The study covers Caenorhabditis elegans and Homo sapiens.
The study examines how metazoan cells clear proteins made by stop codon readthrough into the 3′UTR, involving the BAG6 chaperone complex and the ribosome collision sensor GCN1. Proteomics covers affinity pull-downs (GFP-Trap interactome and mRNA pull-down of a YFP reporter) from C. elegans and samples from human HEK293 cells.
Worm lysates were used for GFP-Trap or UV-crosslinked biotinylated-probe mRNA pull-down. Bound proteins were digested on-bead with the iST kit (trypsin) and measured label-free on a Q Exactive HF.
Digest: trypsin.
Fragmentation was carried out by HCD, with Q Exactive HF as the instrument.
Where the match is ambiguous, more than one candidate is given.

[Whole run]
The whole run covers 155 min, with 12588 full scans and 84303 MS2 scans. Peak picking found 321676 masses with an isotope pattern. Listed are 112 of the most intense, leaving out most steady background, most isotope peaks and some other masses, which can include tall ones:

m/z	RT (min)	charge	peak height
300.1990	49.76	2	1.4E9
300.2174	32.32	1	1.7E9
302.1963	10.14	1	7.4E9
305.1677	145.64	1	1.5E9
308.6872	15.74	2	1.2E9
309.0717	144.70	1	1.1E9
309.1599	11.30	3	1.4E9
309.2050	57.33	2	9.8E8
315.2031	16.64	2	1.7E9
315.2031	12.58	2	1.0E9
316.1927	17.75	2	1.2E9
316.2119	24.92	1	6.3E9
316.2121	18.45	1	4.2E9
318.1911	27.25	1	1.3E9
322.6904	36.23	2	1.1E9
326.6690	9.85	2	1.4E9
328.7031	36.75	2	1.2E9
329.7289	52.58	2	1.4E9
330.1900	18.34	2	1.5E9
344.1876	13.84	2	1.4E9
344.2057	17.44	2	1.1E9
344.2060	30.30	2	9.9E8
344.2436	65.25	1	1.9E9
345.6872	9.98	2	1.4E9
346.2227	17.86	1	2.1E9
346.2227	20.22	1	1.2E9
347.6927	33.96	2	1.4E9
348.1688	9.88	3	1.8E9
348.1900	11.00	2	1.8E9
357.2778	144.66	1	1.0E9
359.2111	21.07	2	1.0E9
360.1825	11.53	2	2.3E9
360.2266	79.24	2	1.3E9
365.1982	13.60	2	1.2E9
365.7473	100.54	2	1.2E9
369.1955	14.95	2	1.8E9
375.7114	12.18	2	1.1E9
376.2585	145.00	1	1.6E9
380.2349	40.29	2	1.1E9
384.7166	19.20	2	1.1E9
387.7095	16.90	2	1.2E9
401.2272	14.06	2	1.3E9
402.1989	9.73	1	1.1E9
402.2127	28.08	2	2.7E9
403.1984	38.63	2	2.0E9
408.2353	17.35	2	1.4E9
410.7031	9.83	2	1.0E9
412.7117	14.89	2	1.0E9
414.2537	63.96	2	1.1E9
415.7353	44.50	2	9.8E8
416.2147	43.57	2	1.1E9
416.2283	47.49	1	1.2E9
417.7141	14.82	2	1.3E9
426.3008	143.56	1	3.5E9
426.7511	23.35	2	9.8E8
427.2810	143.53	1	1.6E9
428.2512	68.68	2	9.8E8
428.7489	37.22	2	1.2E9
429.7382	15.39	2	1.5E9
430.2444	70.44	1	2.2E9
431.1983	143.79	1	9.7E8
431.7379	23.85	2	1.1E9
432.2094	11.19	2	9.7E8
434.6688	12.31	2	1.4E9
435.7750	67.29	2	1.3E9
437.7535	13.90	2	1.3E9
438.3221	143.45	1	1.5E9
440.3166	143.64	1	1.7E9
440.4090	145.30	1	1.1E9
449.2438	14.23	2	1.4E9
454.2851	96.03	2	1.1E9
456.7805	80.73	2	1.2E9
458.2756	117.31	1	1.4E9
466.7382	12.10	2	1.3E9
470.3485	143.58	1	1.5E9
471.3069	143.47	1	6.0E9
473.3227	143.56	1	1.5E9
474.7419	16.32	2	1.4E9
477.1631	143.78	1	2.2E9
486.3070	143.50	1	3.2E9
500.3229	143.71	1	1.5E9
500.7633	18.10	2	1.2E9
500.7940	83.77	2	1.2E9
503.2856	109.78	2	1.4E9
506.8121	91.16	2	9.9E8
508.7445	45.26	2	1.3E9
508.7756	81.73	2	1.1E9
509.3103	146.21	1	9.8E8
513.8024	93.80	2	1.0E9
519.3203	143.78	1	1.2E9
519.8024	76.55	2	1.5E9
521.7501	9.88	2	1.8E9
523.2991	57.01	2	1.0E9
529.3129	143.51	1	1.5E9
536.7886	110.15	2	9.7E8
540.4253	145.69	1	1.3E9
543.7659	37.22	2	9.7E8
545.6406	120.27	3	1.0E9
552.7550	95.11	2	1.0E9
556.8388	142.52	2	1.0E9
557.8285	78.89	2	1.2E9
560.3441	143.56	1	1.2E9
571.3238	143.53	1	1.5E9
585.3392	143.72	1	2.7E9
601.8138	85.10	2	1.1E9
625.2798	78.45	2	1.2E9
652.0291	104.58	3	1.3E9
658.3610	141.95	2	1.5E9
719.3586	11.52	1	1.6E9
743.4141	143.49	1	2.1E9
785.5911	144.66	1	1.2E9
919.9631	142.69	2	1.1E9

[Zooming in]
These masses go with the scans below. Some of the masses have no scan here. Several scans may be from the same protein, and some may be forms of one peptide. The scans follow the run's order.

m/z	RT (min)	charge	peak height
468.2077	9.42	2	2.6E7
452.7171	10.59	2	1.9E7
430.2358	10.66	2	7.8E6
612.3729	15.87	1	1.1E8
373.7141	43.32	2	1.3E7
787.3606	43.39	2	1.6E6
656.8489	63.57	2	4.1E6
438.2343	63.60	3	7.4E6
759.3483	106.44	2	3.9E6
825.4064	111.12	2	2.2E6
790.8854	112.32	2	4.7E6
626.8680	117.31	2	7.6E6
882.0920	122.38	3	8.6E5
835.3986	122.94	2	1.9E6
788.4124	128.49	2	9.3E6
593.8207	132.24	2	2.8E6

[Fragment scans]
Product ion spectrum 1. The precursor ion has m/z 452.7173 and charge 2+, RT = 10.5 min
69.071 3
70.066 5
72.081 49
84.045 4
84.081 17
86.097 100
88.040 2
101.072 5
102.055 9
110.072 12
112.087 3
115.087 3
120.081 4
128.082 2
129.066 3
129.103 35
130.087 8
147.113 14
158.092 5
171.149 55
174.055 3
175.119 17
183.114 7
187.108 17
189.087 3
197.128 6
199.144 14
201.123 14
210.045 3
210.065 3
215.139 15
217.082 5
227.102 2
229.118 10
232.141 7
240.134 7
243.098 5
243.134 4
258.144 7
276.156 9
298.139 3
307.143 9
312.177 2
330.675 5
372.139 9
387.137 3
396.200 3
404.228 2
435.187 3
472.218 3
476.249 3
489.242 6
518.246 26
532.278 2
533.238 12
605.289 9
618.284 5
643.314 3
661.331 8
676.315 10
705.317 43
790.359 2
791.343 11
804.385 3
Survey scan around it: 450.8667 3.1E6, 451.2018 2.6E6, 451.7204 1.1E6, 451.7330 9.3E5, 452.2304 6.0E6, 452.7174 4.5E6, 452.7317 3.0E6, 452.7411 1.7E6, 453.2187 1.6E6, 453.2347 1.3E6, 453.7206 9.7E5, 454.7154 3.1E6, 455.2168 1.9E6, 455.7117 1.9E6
Sequence: IDAAEEEK (confidence 80%)
Protein: Troponin I, fast skeletal muscle (TNNI2, P48788, Homo sapiens), if the peptide is right
Explained peaks:
- 84.05: imm. E-H2O
- 84.08: imm. K-NH3
- 86.10: imm. L/I
- 88.04: imm. D
- 102.06: imm. E
- 129.10: y1-H2O
- 130.09: y1-NH3
- 147.11: y1
- 201.12: a2
- 229.12: b2
- 258.14: y2-H2O
- 276.16: y2
- 676.32: y6
- 791.34: y7

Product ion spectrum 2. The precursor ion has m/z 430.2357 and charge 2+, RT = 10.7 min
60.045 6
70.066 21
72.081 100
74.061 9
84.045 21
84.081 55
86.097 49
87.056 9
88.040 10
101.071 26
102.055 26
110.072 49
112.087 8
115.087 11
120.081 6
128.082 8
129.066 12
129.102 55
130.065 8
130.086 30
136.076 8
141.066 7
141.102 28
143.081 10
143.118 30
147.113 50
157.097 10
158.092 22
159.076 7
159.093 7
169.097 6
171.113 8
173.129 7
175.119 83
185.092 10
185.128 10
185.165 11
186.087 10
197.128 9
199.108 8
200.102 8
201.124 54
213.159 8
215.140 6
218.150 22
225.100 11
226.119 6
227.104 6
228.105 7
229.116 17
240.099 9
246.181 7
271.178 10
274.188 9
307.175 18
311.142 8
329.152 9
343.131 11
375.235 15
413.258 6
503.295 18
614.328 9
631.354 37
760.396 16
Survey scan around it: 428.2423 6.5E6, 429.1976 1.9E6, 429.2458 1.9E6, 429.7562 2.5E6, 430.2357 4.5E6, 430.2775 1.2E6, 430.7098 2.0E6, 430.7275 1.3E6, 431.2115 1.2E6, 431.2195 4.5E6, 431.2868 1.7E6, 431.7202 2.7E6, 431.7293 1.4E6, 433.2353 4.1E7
Sequence: VEQQTVR (confidence 95%)
Protein: Myeloid leukemia factor (CELE_Y17G7B.17, Q9XXH7)
Explained peaks:
- 72.08: imm. V
- 74.06: imm. T
- 84.05: imm. E-H2O
- 101.07: imm. Q
- 102.06: imm. E
- 112.09: imm. R-NH3
- 158.09: y1-NH3
- 175.12: y1
- 201.12: a2
- 229.12: b2
- 274.19: y2
- 307.18: y5-H2O++
- 375.24: y3
- 503.30: y4
- 614.33: y5-NH3
- 631.35: y5
- 760.40: y6

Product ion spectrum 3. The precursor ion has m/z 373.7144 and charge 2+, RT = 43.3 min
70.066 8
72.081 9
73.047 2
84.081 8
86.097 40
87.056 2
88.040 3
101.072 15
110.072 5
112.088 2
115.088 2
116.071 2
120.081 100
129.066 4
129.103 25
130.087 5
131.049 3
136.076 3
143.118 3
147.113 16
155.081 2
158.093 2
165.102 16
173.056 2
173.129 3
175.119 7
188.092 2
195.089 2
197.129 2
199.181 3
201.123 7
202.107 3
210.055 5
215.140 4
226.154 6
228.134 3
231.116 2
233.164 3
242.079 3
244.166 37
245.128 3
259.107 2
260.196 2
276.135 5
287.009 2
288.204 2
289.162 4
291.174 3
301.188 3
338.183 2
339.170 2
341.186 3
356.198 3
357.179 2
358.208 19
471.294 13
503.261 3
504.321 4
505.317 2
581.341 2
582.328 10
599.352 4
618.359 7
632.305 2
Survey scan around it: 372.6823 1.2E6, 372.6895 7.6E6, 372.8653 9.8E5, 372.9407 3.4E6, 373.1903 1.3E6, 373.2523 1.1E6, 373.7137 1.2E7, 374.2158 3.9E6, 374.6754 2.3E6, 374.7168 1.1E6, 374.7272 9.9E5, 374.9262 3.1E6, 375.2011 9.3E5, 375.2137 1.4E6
Sequence: GAFLGGPK (confidence 99%)
Protein: Protein Scribble homolog let-413 (let-413, O61967)
Explained peaks:
- 70.07: imm. P
- 84.08: imm. K-NH3
- 86.10: imm. L/I
- 101.07: a2
- 120.08: imm. F
- 129.07: b2
- 129.10: y1-H2O
- 130.09: y1-NH3
- 147.11: y1
- 155.08: internal GP
- 226.15: y2-H2O
- 228.13: internal LGG
- 244.17: y2
- 276.14: b3
- 301.19: y3
- 341.19: y4-NH3
- 358.21: y4
- 471.29: y5
- 503.26: b6
- 618.36: y6

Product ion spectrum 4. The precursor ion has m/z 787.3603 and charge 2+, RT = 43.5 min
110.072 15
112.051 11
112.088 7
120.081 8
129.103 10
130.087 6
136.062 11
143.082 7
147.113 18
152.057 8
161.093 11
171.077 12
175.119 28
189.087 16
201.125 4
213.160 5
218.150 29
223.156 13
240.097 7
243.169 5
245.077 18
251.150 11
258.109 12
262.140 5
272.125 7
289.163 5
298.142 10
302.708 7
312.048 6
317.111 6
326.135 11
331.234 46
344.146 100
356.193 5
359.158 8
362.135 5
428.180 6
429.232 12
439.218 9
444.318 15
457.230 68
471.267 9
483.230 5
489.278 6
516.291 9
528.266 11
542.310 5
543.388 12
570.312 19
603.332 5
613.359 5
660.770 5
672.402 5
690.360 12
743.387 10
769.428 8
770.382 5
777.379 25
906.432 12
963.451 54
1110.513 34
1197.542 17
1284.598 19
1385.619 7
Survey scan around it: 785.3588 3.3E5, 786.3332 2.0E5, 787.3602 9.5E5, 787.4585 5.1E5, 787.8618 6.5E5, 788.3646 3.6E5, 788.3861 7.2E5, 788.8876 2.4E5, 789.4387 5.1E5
Sequence: TSTSSFGESSNSINR (confidence 99%)
Protein: Protein Scribble homolog let-413 (let-413, O61967)
Explained peaks:
- 112.09: imm. R-NH3
- 120.08: imm. F
- 161.09: a2
- 171.08: b2-H2O
- 175.12: y1
- 189.09: b2
- 262.14: a3
- 272.13: b3-H2O
- 289.16: y2
- 359.16: b4-H2O
- 471.27: y4-H2O
- 489.28: y4
- 603.33: y5
- 690.36: y6
- 777.38: y7
- 906.43: y8
- 963.45: y9
- 1110.51: y10
- 1197.54: y11
- 1284.60: y12
- 1385.62: y13

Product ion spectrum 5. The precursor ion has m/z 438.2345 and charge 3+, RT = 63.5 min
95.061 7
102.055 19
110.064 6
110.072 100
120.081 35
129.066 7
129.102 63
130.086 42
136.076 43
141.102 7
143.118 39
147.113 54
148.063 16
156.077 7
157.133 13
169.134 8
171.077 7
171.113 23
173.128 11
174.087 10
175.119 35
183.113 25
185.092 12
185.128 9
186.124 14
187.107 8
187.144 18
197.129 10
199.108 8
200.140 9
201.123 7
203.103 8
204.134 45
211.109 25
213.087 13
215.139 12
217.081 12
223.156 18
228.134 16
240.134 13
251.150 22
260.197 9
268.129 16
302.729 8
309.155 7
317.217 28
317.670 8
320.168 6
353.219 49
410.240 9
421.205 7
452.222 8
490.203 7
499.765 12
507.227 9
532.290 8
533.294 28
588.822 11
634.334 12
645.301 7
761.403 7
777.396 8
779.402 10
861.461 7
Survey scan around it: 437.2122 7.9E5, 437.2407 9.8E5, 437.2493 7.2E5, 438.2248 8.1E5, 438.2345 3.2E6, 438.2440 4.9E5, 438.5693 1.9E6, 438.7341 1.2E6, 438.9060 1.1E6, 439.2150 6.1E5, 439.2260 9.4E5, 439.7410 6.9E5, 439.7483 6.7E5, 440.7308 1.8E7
Sequence: NSLHNLTSEIGK (confidence 98%)
Protein: Protein Scribble homolog let-413 (let-413, O61967)
Explained peaks:
- 102.06: imm. E
- 110.07: imm. H
- 129.10: y1-H2O
- 130.09: y1-NH3
- 147.11: y1
- 174.09: a2
- 186.12: y2-H2O
- 187.11: y2-NH3
- 204.13: y2
- 309.16: y6-NH3++
- 317.22: y3
- 317.67: y6++
- 452.22: b4
- 499.77: y9++
- 533.29: y5
- 634.33: y6
- 861.46: y8

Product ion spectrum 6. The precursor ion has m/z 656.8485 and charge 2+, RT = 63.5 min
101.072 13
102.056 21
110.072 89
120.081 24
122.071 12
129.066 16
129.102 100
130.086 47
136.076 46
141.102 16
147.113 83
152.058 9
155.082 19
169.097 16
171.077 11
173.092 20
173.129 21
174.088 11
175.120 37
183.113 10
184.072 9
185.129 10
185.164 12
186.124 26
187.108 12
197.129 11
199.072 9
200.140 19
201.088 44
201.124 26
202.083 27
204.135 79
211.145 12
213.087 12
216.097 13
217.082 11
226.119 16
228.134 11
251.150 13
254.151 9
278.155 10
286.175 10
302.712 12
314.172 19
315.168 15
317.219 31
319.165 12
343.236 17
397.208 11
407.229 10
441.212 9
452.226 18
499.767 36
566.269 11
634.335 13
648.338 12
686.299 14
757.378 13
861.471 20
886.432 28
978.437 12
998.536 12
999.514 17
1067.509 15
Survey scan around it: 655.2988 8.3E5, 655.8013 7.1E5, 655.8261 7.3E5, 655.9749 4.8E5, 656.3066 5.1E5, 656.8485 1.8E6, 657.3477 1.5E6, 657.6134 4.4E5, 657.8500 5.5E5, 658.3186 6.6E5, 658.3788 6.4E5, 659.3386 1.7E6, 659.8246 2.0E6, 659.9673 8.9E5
Same neutral mass as scan 5, at another charge and at about the same time. The peaks in common include that scan's b4, y1, y2, y3, y8 and y9++.
Sequence: NSLHNLTSEIGK (confidence 99%)
Protein: Protein Scribble homolog let-413 (let-413, O61967)
Explained peaks:
- 102.06: imm. E
- 110.07: imm. H
- 129.10: y1-H2O
- 130.09: y1-NH3
- 147.11: y1
- 174.09: a2
- 184.07: b2-H2O
- 186.12: y2-H2O
- 187.11: y2-NH3
- 202.08: b2
- 204.14: y2
- 315.17: b3
- 317.22: y3
- 452.23: b4
- 499.77: y9++
- 566.27: b5
- 648.34: precursor-NH3++
- 861.47: y8
- 998.54: y9

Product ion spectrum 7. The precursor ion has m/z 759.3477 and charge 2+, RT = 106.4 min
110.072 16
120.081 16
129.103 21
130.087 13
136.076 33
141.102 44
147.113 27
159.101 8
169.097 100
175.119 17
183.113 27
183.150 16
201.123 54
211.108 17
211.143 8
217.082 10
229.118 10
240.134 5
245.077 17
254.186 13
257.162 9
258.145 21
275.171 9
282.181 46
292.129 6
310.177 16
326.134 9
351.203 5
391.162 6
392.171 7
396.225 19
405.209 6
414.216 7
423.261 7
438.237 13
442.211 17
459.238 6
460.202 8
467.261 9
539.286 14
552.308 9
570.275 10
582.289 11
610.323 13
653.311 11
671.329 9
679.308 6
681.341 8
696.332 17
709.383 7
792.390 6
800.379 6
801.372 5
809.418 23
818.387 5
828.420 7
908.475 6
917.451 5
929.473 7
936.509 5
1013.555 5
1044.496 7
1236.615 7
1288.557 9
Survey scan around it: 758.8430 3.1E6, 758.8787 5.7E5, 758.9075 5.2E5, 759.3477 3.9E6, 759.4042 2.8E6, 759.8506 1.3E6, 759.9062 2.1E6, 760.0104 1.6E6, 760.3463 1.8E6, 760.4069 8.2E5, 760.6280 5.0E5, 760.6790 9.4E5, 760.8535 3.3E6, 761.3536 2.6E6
Sequence: EVDEDTFEEIYK as its M+1 isotope (confidence 90%)
Protein: U6 snRNA-associated Sm-like protein LSm3 (lsm-3, Q9U1W8)
Explained peaks:
- 120.08: imm. F
- 129.10: y1-H2O
- 130.09: y1-NH3
- 136.08: imm. Y
- 147.11: y1
- 201.12: a2
- 211.11: b2-H2O
- 229.12: b2
- 310.18: y2
- 326.13: b3-H2O
- 423.26: y3
- 552.31: y4
- 681.34: y5
- 828.42: y6
- 929.47: y7
- 1044.50: y8
- 1288.56: y10

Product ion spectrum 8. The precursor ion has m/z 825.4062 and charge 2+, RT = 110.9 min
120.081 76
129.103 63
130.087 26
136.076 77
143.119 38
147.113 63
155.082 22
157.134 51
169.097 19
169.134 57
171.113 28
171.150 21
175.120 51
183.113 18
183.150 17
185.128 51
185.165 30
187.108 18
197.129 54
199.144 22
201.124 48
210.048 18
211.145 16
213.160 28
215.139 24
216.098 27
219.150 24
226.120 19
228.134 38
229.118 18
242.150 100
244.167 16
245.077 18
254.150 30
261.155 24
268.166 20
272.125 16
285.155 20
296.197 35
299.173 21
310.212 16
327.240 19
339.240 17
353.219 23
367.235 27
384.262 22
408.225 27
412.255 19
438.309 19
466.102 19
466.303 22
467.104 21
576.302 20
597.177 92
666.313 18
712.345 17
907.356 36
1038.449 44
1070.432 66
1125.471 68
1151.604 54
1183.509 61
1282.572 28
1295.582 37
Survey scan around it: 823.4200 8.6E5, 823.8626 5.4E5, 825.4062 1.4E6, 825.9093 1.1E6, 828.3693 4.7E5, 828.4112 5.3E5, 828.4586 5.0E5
Sequence: ALGLGLSGAEDEEFNK (confidence 99%)
Protein: N-acetyl-D-glucosamine kinase (CELE_W06B4.2, Q23195)
Explained peaks:
- 120.08: imm. F
- 129.10: y1-H2O
- 130.09: y1-NH3
- 147.11: y1
- 157.13: a2
- 185.13: b2
- 216.10: internal SGA
- 228.13: internal GLG
- 242.15: b3
- 261.16: y2
- 384.26: a5
- 408.23: y3
- 412.26: b5
- 666.31: y5
- 1038.45: y9
- 1125.47: y10
- 1295.58: y12

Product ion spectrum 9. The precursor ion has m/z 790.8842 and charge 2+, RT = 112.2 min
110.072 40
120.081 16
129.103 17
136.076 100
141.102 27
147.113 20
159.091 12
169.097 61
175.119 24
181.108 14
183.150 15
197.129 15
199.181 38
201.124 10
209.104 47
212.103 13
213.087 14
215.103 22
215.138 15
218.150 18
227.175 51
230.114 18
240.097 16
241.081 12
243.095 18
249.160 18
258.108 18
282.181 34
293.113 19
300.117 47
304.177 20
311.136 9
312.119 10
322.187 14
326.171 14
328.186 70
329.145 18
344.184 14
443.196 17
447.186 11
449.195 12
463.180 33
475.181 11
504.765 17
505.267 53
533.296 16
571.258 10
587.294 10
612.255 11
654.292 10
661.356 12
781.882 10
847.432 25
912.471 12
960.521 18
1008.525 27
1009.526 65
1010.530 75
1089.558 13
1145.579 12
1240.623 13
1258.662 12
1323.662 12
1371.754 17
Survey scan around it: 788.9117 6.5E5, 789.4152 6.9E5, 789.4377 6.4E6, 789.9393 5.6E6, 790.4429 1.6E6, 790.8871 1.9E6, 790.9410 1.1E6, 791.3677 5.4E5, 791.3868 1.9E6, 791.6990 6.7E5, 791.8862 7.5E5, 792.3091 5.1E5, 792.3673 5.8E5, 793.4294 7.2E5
Sequence: QEAYELWQSDIAK (confidence 99%)
Protein: Carboxylic ester hydrolase (cest-17, Q21266)
Explained peaks:
- 129.10: y1-H2O
- 136.08: imm. Y
- 147.11: y1
- 159.09: imm. W
- 201.12: y2-NH3
- 218.15: y2
- 230.11: a2
- 240.10: b2-H2O
- 241.08: b2-NH3
- 258.11: b2
- 311.14: b3-H2O
- 312.12: b3-NH3
- 329.15: b3
- 475.18: b4-NH3
- 533.30: y5
- 661.36: y6
- 781.88: precursor-H2O++
- 847.43: y7
- 960.52: y8
- 1089.56: y9
- 1323.66: y11
Likely also present: HALLESDINIIGER (2+, m/z 790.43): y1 175.12, b2 209.10, b3 322.19, y10 1145.58, y11 1258.66, y12 1371.75

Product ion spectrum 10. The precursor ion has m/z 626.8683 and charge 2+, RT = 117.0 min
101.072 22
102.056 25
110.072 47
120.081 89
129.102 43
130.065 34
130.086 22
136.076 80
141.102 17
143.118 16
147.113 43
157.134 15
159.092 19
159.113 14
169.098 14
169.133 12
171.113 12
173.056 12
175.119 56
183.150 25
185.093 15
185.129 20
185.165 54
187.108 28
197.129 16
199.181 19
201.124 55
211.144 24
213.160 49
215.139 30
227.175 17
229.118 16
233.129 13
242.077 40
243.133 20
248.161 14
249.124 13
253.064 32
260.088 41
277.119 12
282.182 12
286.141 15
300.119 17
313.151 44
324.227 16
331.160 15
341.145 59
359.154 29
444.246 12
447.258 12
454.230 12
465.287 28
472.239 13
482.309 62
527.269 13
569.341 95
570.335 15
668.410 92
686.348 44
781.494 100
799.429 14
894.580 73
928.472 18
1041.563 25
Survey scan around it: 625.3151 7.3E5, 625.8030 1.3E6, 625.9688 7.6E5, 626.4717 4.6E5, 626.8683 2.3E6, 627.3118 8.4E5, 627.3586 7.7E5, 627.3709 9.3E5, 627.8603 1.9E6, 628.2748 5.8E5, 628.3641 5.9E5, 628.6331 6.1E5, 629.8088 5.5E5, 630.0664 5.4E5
Sequence: GDSVILVSPPIR (confidence 99%)
Protein: U6 snRNA-associated Sm-like protein LSm3 (lsm-3, Q9U1W8)
Explained peaks:
- 173.06: b2
- 175.12: y1
- 242.08: b3-H2O
- 260.09: b3
- 331.16: a4
- 341.15: b4-H2O
- 359.15: b4
- 444.25: a5
- 454.23: b5-H2O
- 465.29: y4-NH3
- 472.24: b5
- 482.31: y4
- 569.34: y5
- 668.41: y6
- 781.49: y7
- 894.58: y8

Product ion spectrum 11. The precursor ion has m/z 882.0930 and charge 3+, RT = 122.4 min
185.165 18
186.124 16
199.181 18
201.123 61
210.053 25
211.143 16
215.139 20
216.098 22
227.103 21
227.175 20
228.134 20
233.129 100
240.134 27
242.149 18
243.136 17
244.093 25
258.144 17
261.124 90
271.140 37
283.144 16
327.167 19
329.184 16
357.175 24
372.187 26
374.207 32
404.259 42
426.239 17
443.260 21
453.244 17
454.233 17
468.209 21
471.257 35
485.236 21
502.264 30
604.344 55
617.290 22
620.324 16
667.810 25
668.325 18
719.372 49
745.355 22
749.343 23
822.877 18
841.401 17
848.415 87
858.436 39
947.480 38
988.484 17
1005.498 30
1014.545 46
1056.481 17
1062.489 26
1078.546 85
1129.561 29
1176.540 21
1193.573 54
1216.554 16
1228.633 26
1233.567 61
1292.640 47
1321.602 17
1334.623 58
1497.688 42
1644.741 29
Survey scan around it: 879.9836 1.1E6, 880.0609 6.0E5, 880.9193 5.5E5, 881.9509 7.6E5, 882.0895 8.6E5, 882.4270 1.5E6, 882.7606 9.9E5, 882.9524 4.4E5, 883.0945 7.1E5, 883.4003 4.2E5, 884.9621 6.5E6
Sequence: AAPYLQNELFYTGNDVEDAETRK (confidence 99%)
Protein: Endoplasmic reticulum oxidoreductin-1 (ero-1, Q7YTU4)
Explained peaks:
- 240.13: b3
- 357.18: internal NEL
- 374.21: internal PYL
- 404.26: y3
- 485.24: internal LQNE
- 502.26: internal PYLQ
- 604.34: y5
- 617.29: y11++
- 667.81: y12++
- 719.37: y6
- 745.36: internal PYLQNE
- 749.34: y13++
- 822.88: y14++
- 848.42: y7
- 947.48: y8
- 1056.48: y18-NH3++
- 1062.49: y9
- 1129.56: b10-H2O
- 1176.54: y10
- 1216.55: y11-NH3
- 1233.57: y11
- 1292.64: b11-H2O
- 1334.62: y12
- 1497.69: y13
- 1644.74: y14

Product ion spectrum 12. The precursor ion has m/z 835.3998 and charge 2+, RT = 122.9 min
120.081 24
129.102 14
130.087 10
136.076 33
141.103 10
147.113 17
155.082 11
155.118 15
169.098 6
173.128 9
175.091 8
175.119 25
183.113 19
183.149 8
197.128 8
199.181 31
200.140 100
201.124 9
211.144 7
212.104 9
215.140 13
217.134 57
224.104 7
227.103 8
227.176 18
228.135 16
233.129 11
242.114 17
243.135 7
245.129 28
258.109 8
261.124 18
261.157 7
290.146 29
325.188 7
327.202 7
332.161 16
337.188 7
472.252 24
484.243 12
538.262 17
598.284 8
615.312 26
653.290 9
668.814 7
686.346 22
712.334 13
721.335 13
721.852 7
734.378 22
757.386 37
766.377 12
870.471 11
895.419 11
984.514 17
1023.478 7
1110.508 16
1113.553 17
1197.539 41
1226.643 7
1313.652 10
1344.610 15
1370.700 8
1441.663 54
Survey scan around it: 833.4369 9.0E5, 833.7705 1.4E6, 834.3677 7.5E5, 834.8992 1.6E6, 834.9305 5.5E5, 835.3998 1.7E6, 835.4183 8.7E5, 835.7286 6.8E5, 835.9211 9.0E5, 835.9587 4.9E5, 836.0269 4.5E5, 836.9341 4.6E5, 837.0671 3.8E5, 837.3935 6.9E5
Sequence: unknown
Some peaks fit a peptide that may have been co-isolated: MAPGSLENLAAPIDDR (2+, m/z 835.42): y1 175.12, y2 290.15, y5 615.31, y6 686.35, y7 757.39, y8 870.47, y9 984.51, y10 1113.55, y11 1226.64, y13 1370.70

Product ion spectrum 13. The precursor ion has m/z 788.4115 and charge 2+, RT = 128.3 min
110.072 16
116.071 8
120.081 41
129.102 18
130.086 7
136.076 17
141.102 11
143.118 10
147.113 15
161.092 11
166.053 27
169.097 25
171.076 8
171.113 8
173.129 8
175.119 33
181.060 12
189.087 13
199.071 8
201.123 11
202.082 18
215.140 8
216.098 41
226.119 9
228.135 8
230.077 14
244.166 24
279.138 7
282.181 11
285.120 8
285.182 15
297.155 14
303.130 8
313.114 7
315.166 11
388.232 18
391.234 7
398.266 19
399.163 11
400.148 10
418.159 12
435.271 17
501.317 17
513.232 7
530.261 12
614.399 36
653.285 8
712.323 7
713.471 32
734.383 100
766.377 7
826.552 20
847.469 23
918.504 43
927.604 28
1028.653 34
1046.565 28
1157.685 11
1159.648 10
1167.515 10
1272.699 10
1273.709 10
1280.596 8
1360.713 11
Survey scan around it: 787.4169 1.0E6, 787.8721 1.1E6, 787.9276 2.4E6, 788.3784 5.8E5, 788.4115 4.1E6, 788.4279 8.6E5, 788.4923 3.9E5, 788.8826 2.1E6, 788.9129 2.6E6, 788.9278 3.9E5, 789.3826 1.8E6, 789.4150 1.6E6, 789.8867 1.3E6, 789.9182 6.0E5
Sequence: SQSNLQAIPSDIFR (confidence 99%)
Protein: Protein Scribble homolog let-413 (let-413, O61967)
Explained peaks:
- 120.08: imm. F
- 175.12: y1
- 199.07: b2-NH3
- 216.10: b2
- 282.18: internal AIP
- 285.12: b3-H2O
- 297.16: internal SNL-H2O
- 303.13: b3
- 315.17: internal SNL
- 399.16: b4-H2O
- 400.15: b4-NH3
- 435.27: y3
- 513.23: b5-NH3
- 530.26: b5
- 712.32: b7-NH3
- 734.38: y6
- 847.47: y7
- 918.50: y8
- 1046.57: y9
- 1159.65: y10
- 1360.71: y12
Likely also present: STNDETTLVLLNVR (2+, m/z 787.93): b2 189.09, y3 388.23, b4 418.16, y4 501.32, y5 614.40, y6 713.47, y7 826.55, y8 927.60, y9 1028.65, y10 1157.69

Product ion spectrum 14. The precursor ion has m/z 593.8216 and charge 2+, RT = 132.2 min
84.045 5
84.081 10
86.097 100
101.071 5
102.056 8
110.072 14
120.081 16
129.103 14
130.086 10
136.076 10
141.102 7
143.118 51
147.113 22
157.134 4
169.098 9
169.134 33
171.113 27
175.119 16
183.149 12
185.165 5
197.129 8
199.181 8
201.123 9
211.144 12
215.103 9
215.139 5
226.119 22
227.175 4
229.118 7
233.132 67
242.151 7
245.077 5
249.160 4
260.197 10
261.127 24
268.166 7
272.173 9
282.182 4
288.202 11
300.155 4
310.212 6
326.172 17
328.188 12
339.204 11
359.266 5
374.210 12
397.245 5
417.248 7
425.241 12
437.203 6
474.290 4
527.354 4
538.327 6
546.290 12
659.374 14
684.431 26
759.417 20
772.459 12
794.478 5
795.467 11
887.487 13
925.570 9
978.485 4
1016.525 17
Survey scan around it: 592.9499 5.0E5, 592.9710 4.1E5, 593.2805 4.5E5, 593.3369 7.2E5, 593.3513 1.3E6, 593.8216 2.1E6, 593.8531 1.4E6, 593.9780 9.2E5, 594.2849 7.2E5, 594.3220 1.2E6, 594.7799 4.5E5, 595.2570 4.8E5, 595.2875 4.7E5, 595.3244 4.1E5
Sequence: AVEDLLEEIR (confidence 99%)
Protein: Endoplasmic reticulum oxidoreductin-1 (ero-1, Q7YTU4)
Explained peaks:
- 84.05: imm. E-H2O
- 86.10: imm. L/I
- 102.06: imm. E
- 143.12: a2
- 171.11: b2
- 175.12: y1
- 288.20: y2
- 300.16: b3
- 417.25: y3
- 546.29: y4
- 659.37: y5
- 772.46: y6
- 887.49: y7
- 1016.53: y8

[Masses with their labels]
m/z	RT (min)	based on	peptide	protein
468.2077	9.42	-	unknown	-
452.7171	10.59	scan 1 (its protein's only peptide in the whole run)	IDAAEEEK (uncertain)	TNNI2, if the peptide is right (rests on one peptide)
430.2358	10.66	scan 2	VEQQTVR	Myeloid leukemia factor (Q9XXH7)
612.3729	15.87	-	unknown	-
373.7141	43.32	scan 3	GAFLGGPK	let-413
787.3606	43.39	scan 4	TSTSSFGESSNSINR	let-413
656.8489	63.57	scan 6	NSLHNLTSEIGK	let-413
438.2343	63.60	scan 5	NSLHNLTSEIGK	let-413
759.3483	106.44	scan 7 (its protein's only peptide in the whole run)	EVDEDTFEEIYK as its M+1 isotope	lsm-3 (rests on one peptide)
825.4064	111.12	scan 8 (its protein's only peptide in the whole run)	ALGLGLSGAEDEEFNK	N-acetyl-D-glucosamine kinase (Q23195) (rests on one peptide)
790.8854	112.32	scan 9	QEAYELWQSDIAK	cest-17
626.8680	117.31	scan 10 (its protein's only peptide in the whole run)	GDSVILVSPPIR	lsm-3 (rests on one peptide)
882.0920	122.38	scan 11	AAPYLQNELFYTGNDVEDAETRK	ero-1
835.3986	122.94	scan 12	unknown	-
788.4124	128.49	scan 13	SQSNLQAIPSDIFR	let-413
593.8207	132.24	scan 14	AVEDLLEEIR	ero-1

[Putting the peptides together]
- Scans 3, 4, 5, 6 and 13: 4 peptides of Protein Scribble homolog let-413 (let-413, O61967). These scans cover residues 21-34, 276-287, 439-446 and 511-525 of its 699 residues.
- Scans 7 and 10: 2 peptides of U6 snRNA-associated Sm-like protein LSm3 (lsm-3, Q9U1W8). These scans cover residues 65-76 and 89-100 of its 102 residues.
- Scans 11 and 14: 2 peptides of Endoplasmic reticulum oxidoreductin-1 (ero-1, Q7YTU4). These scans cover residues 313-345 of its 478 residues.